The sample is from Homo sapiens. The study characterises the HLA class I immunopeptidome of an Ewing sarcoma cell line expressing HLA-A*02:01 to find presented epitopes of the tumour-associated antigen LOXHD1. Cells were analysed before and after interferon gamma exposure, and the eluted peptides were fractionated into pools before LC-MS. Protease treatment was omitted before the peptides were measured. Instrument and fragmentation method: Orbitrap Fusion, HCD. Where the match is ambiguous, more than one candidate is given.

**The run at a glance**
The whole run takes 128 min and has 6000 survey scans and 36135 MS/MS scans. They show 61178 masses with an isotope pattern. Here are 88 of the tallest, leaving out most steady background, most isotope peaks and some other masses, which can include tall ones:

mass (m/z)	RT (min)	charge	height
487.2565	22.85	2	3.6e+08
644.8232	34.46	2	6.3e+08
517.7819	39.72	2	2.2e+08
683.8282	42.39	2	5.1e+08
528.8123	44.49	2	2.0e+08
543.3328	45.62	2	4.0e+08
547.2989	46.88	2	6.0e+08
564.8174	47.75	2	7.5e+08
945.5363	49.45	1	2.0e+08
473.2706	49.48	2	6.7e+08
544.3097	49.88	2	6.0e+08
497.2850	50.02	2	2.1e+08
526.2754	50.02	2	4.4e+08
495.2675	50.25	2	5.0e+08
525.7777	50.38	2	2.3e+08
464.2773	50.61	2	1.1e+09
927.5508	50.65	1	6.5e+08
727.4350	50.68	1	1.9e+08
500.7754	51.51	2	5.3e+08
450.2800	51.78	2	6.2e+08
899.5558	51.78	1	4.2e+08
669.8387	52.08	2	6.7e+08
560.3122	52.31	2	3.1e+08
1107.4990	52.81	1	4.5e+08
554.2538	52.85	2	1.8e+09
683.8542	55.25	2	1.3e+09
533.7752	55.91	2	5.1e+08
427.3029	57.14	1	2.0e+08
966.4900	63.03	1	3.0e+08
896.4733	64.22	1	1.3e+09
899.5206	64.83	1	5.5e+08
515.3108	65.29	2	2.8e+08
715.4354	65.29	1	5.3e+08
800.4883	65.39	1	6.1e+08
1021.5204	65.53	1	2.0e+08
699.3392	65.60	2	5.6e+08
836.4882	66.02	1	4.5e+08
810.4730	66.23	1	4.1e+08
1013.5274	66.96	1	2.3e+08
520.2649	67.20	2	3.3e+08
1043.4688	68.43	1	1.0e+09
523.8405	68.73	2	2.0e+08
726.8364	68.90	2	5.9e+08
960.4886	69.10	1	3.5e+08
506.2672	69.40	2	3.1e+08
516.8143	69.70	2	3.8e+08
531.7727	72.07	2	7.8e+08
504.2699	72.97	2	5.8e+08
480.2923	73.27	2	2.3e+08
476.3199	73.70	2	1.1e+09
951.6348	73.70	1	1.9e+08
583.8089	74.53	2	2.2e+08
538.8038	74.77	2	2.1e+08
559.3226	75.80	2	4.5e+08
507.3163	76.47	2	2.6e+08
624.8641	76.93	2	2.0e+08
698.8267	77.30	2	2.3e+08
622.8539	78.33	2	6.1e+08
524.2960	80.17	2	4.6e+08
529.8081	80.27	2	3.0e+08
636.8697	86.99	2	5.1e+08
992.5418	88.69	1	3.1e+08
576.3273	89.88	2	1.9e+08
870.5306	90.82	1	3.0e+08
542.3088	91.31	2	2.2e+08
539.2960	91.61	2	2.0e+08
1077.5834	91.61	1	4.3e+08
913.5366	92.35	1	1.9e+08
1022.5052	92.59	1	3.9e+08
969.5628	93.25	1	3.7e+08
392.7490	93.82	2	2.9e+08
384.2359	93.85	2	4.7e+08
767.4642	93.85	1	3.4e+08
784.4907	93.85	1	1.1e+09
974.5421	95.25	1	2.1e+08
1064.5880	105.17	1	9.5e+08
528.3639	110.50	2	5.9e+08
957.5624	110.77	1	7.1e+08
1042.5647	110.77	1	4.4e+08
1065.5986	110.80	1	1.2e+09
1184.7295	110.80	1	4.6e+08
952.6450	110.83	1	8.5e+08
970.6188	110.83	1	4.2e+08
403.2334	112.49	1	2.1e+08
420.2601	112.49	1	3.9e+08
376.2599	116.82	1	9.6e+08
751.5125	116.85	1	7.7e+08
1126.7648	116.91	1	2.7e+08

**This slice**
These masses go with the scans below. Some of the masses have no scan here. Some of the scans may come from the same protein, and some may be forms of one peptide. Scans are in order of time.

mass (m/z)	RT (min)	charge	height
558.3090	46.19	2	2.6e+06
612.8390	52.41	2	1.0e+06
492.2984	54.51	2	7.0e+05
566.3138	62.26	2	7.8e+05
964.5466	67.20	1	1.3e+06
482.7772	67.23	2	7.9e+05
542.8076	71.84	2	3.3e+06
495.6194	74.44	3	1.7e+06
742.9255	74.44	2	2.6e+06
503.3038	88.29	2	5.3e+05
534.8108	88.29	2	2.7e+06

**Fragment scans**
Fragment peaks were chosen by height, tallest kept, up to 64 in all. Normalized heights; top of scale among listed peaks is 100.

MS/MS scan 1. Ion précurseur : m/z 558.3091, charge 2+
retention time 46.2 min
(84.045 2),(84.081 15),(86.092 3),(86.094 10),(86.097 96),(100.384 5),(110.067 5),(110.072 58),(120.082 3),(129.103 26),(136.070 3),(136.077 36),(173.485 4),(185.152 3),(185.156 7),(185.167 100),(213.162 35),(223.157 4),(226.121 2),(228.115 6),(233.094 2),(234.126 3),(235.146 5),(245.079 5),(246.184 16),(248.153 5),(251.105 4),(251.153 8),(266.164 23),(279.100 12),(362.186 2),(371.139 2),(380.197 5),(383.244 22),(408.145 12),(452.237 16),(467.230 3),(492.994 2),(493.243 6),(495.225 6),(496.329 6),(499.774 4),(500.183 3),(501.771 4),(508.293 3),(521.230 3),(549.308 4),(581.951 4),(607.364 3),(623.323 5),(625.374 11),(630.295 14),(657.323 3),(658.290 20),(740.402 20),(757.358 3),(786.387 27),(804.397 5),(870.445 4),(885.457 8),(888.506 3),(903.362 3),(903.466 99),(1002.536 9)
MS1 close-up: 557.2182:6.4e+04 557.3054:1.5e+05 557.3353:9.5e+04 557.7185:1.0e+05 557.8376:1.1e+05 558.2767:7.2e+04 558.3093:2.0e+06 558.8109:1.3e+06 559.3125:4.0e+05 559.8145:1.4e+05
Matched peaks:
y2	246.184
y3	383.244
y4	496.329
y5	625.374
y6	740.402
y7	903.466
y7^2	452.237
y8	1002.536
y8^2	501.771
b2	213.162
b7	870.445
b8^2	499.774
y5-H2O	607.364
y7-H2O	885.457
a2	185.167
parent-H2O^2	549.308
internal LH-CO	223.157
internal DE	245.079
internal YD-CO	251.105
internal LH	251.153
internal HK	266.164
internal YD	279.100
internal ELH-H2O	362.186
internal ELH	380.197
internal YDE	408.145
internal DELH	495.225
internal ELHK	508.293
internal YDEL	521.230
imm E-H2O	84.045
imm K-NH3	84.081
imm L/I	86.097
imm H	110.072
imm Y	136.077
Assignment: LVYDELHKV (0.99)
From: Muskelin (MKLN1, Q9UL63)

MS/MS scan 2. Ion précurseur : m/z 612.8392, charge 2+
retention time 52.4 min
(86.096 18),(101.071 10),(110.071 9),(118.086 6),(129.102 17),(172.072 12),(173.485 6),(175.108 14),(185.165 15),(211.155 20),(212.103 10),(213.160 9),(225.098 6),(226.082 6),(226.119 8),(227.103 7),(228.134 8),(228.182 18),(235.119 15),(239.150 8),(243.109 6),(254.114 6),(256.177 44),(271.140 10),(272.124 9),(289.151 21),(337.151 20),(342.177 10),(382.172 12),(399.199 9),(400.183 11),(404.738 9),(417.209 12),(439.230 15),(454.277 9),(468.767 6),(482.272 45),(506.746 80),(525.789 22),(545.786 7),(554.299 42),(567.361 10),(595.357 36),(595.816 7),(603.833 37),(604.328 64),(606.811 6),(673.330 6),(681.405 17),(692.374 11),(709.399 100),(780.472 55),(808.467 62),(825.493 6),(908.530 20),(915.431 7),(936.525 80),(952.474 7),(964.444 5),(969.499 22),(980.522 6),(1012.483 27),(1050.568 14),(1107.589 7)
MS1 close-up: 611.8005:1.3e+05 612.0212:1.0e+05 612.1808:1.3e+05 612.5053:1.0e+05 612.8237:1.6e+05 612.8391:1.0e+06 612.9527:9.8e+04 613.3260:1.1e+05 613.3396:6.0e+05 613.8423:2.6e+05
Matched peaks:
y1	118.086
y2	175.108
y3	289.151
y4	417.209
y9	969.499
b2	256.177
b4	482.272
b5	595.357
b6	709.399
b7	808.467
b7^2	404.738
b8	936.525
b8^2	468.767
b9	1050.568
b9^2	525.789
b10	1107.589
b10^2	554.299
y3-H2O	271.140
y3-NH3	272.124
y4-H2O	399.199
y4-NH3	400.183
y9-NH3	952.474
b2-NH3	239.150
b6-NH3	692.374
b10-NH3^2	545.786
a2	228.182
a4	454.277
a5	567.361
a6	681.405
a7	780.472
a8	908.530
parent-H2O^2	603.833
parent-NH3^2	604.328
internal NG	172.072
internal PE	227.103
internal LN	228.134
internal QN	243.109
internal NVQ	342.177
imm L/I	86.096
imm Q	101.071
Assignment: RVPELNVQNGV (0.99)
From: Splicing factor 3B subunit 1 (SF3B1, O75533)

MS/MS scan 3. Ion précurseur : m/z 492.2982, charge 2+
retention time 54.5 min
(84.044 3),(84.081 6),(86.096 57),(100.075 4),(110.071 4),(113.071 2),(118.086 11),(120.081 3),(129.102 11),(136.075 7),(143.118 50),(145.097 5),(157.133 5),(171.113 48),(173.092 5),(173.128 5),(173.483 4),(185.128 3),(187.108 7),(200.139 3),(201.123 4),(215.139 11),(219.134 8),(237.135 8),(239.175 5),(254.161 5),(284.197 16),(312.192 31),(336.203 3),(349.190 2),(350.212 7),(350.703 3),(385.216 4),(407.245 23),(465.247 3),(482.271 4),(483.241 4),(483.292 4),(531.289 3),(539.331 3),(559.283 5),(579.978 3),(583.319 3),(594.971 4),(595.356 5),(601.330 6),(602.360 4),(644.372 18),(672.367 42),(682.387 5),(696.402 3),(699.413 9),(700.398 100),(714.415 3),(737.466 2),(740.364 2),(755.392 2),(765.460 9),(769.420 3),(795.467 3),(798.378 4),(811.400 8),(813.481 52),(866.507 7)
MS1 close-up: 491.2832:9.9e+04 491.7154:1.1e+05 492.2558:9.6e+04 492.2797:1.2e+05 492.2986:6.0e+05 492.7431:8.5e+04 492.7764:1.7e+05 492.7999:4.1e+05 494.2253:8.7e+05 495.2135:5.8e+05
Matched peaks:
y1	118.086
y2	219.134
y6	700.398
y6^2	350.703
y7	813.481
y7^2	407.245
b2	171.113
b3	284.197
b7	765.460
b8	866.507
y1-H2O	100.075
y2-H2O	201.123
y6-H2O	682.387
y7-H2O	795.467
a2	143.118
a7	737.466
parent-H2O^2	483.292
internal PR	254.161
internal RVE	385.216
internal PRVE	482.271
internal PRVET	583.319
imm E-H2O	84.044
imm L/I	86.096
Assignment: AVLPRVETV (0.90)
From: cGMP-dependent 3',5'-cyclic phosphodiesterase (PDE2A, O00408)

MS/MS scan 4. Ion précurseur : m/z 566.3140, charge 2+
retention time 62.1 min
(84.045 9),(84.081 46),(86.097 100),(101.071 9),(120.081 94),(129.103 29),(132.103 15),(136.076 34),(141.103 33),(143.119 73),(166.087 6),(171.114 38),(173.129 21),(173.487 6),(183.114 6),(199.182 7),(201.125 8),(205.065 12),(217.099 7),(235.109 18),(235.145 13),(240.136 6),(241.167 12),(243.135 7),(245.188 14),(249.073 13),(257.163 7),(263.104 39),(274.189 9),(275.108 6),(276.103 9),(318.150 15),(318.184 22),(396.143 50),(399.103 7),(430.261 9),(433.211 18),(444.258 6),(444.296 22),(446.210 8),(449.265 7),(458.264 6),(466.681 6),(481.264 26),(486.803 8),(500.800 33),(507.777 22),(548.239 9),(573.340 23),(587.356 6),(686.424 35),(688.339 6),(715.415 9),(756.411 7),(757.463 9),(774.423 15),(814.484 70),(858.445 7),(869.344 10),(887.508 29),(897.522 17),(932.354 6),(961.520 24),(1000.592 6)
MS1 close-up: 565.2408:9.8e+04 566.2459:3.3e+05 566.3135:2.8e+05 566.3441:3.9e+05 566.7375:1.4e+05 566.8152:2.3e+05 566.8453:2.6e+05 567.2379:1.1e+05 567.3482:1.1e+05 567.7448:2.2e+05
Matched peaks:
y2	274.189
y4	444.296
y5	573.340
y6	686.424
y7	757.463
y8	814.484
y9	961.520
y9^2	481.264
b2	171.114
b3	318.150
b5	446.210
b7	688.339
b9	858.445
b10^2	507.777
y2-NH3	257.163
y9-CH4SO	897.522
y9-CH4SO^2	449.265
a2	143.119
internal M[Oxidation]GA	276.103
imm E-H2O	84.045
imm L/I	86.097
Assignment: AVM[Oxidation]GALEGLRV (0.99)
From: Splicing factor 3B subunit 1 (SF3B1, O75533)

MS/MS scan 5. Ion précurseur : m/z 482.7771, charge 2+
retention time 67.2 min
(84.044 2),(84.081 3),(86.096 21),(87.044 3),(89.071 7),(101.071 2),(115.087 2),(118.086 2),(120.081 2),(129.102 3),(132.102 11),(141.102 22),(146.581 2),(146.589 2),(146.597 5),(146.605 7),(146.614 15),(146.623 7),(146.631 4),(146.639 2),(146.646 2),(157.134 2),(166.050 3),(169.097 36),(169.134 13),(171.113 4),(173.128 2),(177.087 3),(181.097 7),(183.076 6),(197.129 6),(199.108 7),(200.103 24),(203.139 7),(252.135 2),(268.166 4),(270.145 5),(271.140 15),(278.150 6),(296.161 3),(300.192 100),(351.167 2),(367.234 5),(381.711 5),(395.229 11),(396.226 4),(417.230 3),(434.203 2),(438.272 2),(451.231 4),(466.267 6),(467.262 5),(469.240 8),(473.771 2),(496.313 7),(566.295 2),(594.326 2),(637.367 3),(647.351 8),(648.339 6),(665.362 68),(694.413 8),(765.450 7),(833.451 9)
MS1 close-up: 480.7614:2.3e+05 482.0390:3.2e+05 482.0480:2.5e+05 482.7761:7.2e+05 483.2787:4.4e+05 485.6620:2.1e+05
Matched peaks:
y1	132.102
y2	203.139
y3	300.192
y5	496.313
y7	694.413
y8	765.450
b2	200.103
b3	271.140
b5	469.240
b6	566.295
b7	665.362
b9	833.451
b2-NH3	183.076
b4-NH3	351.167
b5-H2O	451.231
b7-H2O	647.351
b7-NH3	648.339
a7	637.367
parent-H2O^2	473.771
internal AP-CO	141.102
internal AP	169.097
internal PV-CO	169.134
internal PT-CO	171.113
internal PT-H2O	181.097
internal PV	197.129
internal PT	199.108
internal APT-H2O	252.135
internal VPA	268.166
internal APT	270.145
internal PTP-H2O	278.150
internal PTP	296.161
internal PTPV	395.229
imm Q-NH3	84.044
imm L/I	86.096
imm Q	101.071
Assignment: AQAPTPVPAL (0.99)
From: UV excision repair protein RAD23 homolog B (RAD23B, P54727)

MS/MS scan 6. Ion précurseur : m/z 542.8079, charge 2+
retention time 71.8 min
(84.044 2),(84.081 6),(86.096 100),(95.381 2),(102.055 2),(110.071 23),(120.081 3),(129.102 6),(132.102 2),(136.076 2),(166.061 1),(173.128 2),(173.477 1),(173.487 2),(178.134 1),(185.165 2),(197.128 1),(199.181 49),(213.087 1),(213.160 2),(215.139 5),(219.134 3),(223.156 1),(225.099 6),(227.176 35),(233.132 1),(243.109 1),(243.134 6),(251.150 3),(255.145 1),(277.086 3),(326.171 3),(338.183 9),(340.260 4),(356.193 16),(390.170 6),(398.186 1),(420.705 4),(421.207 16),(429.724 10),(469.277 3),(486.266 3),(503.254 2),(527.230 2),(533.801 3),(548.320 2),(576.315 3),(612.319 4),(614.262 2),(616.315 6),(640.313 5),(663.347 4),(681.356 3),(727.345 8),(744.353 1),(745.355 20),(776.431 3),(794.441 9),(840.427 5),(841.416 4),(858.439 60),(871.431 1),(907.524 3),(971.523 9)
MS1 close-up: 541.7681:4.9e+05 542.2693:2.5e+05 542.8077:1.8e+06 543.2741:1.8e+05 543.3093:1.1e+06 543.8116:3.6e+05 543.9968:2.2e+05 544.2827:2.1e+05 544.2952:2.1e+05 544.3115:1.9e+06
Matched peaks:
y1	132.102
y2	219.134
y3	356.193
y4	469.277
y5	616.315
y6	745.355
y7	858.439
y7^2	429.724
y8	971.523
y8^2	486.266
b2	227.176
b3	340.260
y3-H2O	338.183
y6-CH4SO	681.356
y6-H2O	727.345
y7-CH4SO	794.441
y7-H2O	840.427
y8-CH4SO	907.524
a2	199.181
parent-H2O^2	533.801
internal LE-CO	215.139
internal IH-CO	223.156
internal HS	225.099
internal LE	243.134
internal IH	251.150
internal EM[Oxidation]	277.086
internal LEM[Oxidation]	390.170
internal M[Oxidation]IH	398.186
internal LLEM[Oxidation]	503.254
internal EM[Oxidation]IH	527.230
imm E-H2O	84.044
imm L/I	86.096
imm E	102.055
imm H	110.071
Assignment: ILLEM[Oxidation]IHSI (0.99)
From: BAG family molecular chaperone regulator 2 (BAG2, O95816)

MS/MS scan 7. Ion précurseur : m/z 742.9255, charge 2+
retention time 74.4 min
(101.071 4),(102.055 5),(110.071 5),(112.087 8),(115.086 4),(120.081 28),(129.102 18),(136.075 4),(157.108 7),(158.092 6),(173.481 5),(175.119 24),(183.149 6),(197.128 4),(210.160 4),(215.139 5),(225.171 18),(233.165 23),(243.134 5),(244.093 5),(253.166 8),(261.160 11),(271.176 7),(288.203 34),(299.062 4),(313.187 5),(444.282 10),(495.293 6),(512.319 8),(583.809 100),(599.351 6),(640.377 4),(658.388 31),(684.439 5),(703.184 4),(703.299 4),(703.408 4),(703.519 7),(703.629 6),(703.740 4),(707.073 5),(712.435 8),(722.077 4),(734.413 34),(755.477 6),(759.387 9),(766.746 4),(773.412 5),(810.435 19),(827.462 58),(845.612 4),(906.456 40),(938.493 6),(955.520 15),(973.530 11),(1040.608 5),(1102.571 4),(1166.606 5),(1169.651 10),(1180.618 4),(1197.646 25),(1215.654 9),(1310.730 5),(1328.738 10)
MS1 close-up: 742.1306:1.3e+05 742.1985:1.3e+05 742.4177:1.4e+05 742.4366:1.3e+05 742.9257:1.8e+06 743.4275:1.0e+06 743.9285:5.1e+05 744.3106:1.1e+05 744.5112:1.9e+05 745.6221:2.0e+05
Matched peaks:
y1	175.119
y2	288.203
y5	658.388
y6	773.412
y8	973.530
y9	1102.571
y10	1215.654
y11	1328.738
b4	512.319
b5	599.351
b6	712.435
b7	827.462
b8	955.520
b10	1197.646
b11	1310.730
y1-H2O	157.108
y1-NH3	158.092
y2-NH3	271.176
y5-H2O	640.377
b2-NH3	253.166
b4-NH3	495.293
b7-NH3	810.435
b8-NH3	938.493
b10-NH3	1180.618
a6	684.439
a10	1169.651
parent-NH3^2	734.413
internal LE-CO	215.139
internal LE	243.134
internal DQ	244.093
imm Q	101.071
imm E	102.055
imm R-NH3	112.087
Assignment: RLLESLDQLELR (0.99)
From: BAG family molecular chaperone regulator 2 (BAG2, O95816)

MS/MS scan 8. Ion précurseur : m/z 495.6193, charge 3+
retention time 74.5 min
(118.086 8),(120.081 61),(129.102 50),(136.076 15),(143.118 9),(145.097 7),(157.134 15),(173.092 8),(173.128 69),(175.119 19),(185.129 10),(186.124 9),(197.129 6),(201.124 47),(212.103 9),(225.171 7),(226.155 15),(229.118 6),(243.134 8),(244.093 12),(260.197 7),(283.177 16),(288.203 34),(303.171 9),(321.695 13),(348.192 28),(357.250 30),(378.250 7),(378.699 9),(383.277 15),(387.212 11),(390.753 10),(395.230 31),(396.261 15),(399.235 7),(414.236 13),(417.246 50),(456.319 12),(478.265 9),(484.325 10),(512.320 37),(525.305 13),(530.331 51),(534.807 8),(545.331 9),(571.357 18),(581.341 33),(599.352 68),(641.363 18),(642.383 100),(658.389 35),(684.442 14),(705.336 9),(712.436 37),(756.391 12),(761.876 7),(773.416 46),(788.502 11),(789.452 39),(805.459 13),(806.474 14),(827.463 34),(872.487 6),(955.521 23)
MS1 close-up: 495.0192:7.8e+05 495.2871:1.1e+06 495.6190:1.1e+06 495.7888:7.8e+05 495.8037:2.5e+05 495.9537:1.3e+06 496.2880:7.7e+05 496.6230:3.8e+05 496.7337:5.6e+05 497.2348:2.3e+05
The same neutral mass as scan 7, at another charge and at about the same time. The peaks in common include scan 7's b5, b6, b7, b8, y1, y2, y5 and y6.
Matched peaks:
y1	175.119
y2	288.203
y3	417.246
y4	530.331
y5	658.389
y6	773.416
y6^2	387.212
b3	383.277
b4	512.320
b5	599.352
b6	712.436
b7	827.463
b7^2	414.236
b8	955.521
b8^2	478.265
b9^2	534.807
y3-H2O	399.235
y5-NH3	641.363
y6-NH3	756.391
y6-NH3^2	378.699
b5-H2O	581.341
a4	484.325
a5	571.357
a6	684.442
internal LD	229.118
internal LE	243.134
internal DQ	244.093
Assignment: RLLESLDQLELR (0.99)
From: BAG family molecular chaperone regulator 2 (BAG2, O95816)
Probably mixed in: SLFPGKLEV [z=2] - y1 118.086, b2 201.124, b3 348.192, y5 545.331, y6 642.383, y7 789.452, b8 872.487

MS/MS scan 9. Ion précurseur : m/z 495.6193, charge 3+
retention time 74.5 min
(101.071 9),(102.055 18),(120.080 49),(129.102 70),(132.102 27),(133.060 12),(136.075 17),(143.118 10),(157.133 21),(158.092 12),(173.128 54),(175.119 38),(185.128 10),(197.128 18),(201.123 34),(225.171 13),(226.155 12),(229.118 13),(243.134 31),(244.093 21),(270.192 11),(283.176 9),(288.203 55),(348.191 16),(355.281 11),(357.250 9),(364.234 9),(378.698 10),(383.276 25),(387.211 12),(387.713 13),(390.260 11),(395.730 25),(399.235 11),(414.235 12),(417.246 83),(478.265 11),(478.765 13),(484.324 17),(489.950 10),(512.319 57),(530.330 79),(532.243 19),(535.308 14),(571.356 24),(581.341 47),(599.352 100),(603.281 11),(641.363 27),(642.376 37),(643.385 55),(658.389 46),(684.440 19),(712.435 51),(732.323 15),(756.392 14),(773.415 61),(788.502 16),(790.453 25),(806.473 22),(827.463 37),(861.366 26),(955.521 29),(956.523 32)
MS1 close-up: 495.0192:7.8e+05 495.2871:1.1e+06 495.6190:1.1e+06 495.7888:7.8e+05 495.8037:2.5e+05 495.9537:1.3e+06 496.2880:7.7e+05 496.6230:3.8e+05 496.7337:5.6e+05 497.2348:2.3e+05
The same precursor as scan 8 and at about the same time. Recurring here: scan 8's b8^2, y1, y2, y3, y4, y5, y6 and y6^2.
Matched peaks:
y1	175.119
y2	288.203
y3	417.246
y4	530.330
y5	658.389
y6	773.415
y6^2	387.211
b2	270.192
b3	383.276
b4	512.319
b5	599.352
b6	712.435
b7	827.463
b7^2	414.235
b8	955.521
b8^2	478.265
y1-NH3	158.092
y3-H2O	399.235
y5-NH3	641.363
y6-NH3	756.392
y6-NH3^2	378.698
b5-H2O	581.341
a3	355.281
a4	484.324
a5	571.356
a6	684.440
internal SL-CO	173.128
internal SL	201.123
internal LD	229.118
internal LE	243.134
internal DQ	244.093
imm Q	101.071
imm E	102.055
b8^2 13C	478.765
b8 13C	956.523
Assignment: RLLESLDQLELR (0.99)
From: BAG family molecular chaperone regulator 2 (BAG2, O95816)

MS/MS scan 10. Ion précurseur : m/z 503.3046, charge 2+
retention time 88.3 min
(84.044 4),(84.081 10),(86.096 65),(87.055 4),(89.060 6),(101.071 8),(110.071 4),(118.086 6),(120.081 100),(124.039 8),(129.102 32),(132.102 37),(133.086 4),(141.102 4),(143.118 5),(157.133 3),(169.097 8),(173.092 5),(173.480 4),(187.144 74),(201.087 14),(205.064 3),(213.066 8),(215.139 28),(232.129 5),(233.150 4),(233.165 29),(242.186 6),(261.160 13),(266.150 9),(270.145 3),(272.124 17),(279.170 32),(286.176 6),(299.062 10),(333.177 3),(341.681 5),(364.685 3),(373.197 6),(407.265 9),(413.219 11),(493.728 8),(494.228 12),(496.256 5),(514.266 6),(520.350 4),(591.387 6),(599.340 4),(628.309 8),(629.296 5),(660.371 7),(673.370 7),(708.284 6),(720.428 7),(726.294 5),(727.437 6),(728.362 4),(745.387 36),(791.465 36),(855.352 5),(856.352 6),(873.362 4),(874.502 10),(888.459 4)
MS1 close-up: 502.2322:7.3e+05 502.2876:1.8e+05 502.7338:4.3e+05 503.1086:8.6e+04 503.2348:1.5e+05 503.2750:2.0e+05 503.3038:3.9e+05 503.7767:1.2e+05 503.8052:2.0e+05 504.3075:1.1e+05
Matched peaks:
y1	132.102
y2	279.170
y3	407.265
y4	520.350
y5	591.387
y6	720.428
y7	791.465
b2	215.139
b3	286.176
b6	599.340
b7	727.437
b8	874.502
y2-H2O	261.160
a2	187.144
internal AE-CO	173.092
internal AE	201.087
internal LK	242.186
internal AEA	272.124
imm E-H2O	84.044
imm K-NH3	84.081
imm L/I	86.096
imm F	120.081
Assignment: TLAEALKFI (0.99)
From: Protein UXT (UXT, Q9UBK9)

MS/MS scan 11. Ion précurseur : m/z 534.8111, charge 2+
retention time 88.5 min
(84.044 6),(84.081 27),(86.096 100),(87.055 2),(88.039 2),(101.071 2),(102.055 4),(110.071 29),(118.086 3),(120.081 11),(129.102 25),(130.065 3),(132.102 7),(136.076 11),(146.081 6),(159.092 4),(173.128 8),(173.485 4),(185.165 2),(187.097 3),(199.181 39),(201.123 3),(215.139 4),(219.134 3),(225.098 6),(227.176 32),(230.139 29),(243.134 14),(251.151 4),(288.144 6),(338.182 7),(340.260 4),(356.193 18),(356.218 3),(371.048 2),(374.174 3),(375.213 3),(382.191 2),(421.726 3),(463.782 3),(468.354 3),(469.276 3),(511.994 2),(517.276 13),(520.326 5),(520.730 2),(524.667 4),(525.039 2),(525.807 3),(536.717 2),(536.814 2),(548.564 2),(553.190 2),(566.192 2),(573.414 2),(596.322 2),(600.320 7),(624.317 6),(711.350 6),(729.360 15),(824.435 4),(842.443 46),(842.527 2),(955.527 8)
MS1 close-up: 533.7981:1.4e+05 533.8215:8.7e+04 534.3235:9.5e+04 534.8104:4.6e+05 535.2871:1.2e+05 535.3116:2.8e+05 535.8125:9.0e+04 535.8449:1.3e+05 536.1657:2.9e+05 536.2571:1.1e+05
Compared with scan 6, the neutral mass is about 15.99 Da lighter. Shared peaks include that scan's b2, b3, y1, y2, y3 and y4. Shifted by that mass, divided by the ion's charge: that scan's y5 to 600.320, y6 to 729.360, y7 to 842.443, y7^2 to 421.726, y8 to 955.527.
Matched peaks:
y1	132.102
y2	219.134
y3	356.193
y4	469.276
y5	600.320
y6	729.360
y7	842.443
y7^2	421.726
y8	955.527
b2	227.176
b3	340.260
y2-H2O	201.123
y3-H2O	338.182
y6-H2O	711.350
y7-H2O	824.435
a2	199.181
parent-H2O^2	525.807
internal LE-CO	215.139
internal HS	225.098
internal LE	243.134
internal IH	251.151
internal LLE	356.218
internal LEM	374.174
internal MIH	382.191
imm E-H2O	84.044
imm L/I	86.096
imm E	102.055
imm H	110.071
Assignment: ILLEMIHSI (0.99)
From: BAG family molecular chaperone regulator 2 (BAG2, O95816)

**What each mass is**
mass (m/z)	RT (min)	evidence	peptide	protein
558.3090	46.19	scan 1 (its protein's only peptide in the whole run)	LVYDELHKV	MKLN1 (rests on one peptide)
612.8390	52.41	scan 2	RVPELNVQNGV	SF3B1
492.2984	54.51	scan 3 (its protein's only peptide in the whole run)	AVLPRVETV	PDE2A (rests on one peptide)
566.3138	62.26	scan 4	AVM[Oxidation]GALEGLRV	SF3B1
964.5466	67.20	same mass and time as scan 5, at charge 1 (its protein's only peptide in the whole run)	AQAPTPVPAL	RAD23B (rests on one peptide)
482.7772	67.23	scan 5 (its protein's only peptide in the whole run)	AQAPTPVPAL	RAD23B (rests on one peptide)
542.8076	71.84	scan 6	ILLEM[Oxidation]IHSI	BAG2
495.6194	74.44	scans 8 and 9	RLLESLDQLELR	BAG2
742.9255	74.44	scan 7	RLLESLDQLELR	BAG2
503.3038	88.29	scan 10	TLAEALKFI	UXT
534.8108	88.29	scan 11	ILLEMIHSI	BAG2

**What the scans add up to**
- Scans 2 and 4: 2 peptides of Splicing factor 3B subunit 1 (SF3B1, O75533). These scans cover residues 1137-1147 and 1229-1239 of its 1304 residues.
- Scans 6, 7, 8, 9 and 11: 2 peptides of BAG family molecular chaperone regulator 2 (BAG2, O95816). These scans cover residues 27-38 and 55-63 of its 211 residues.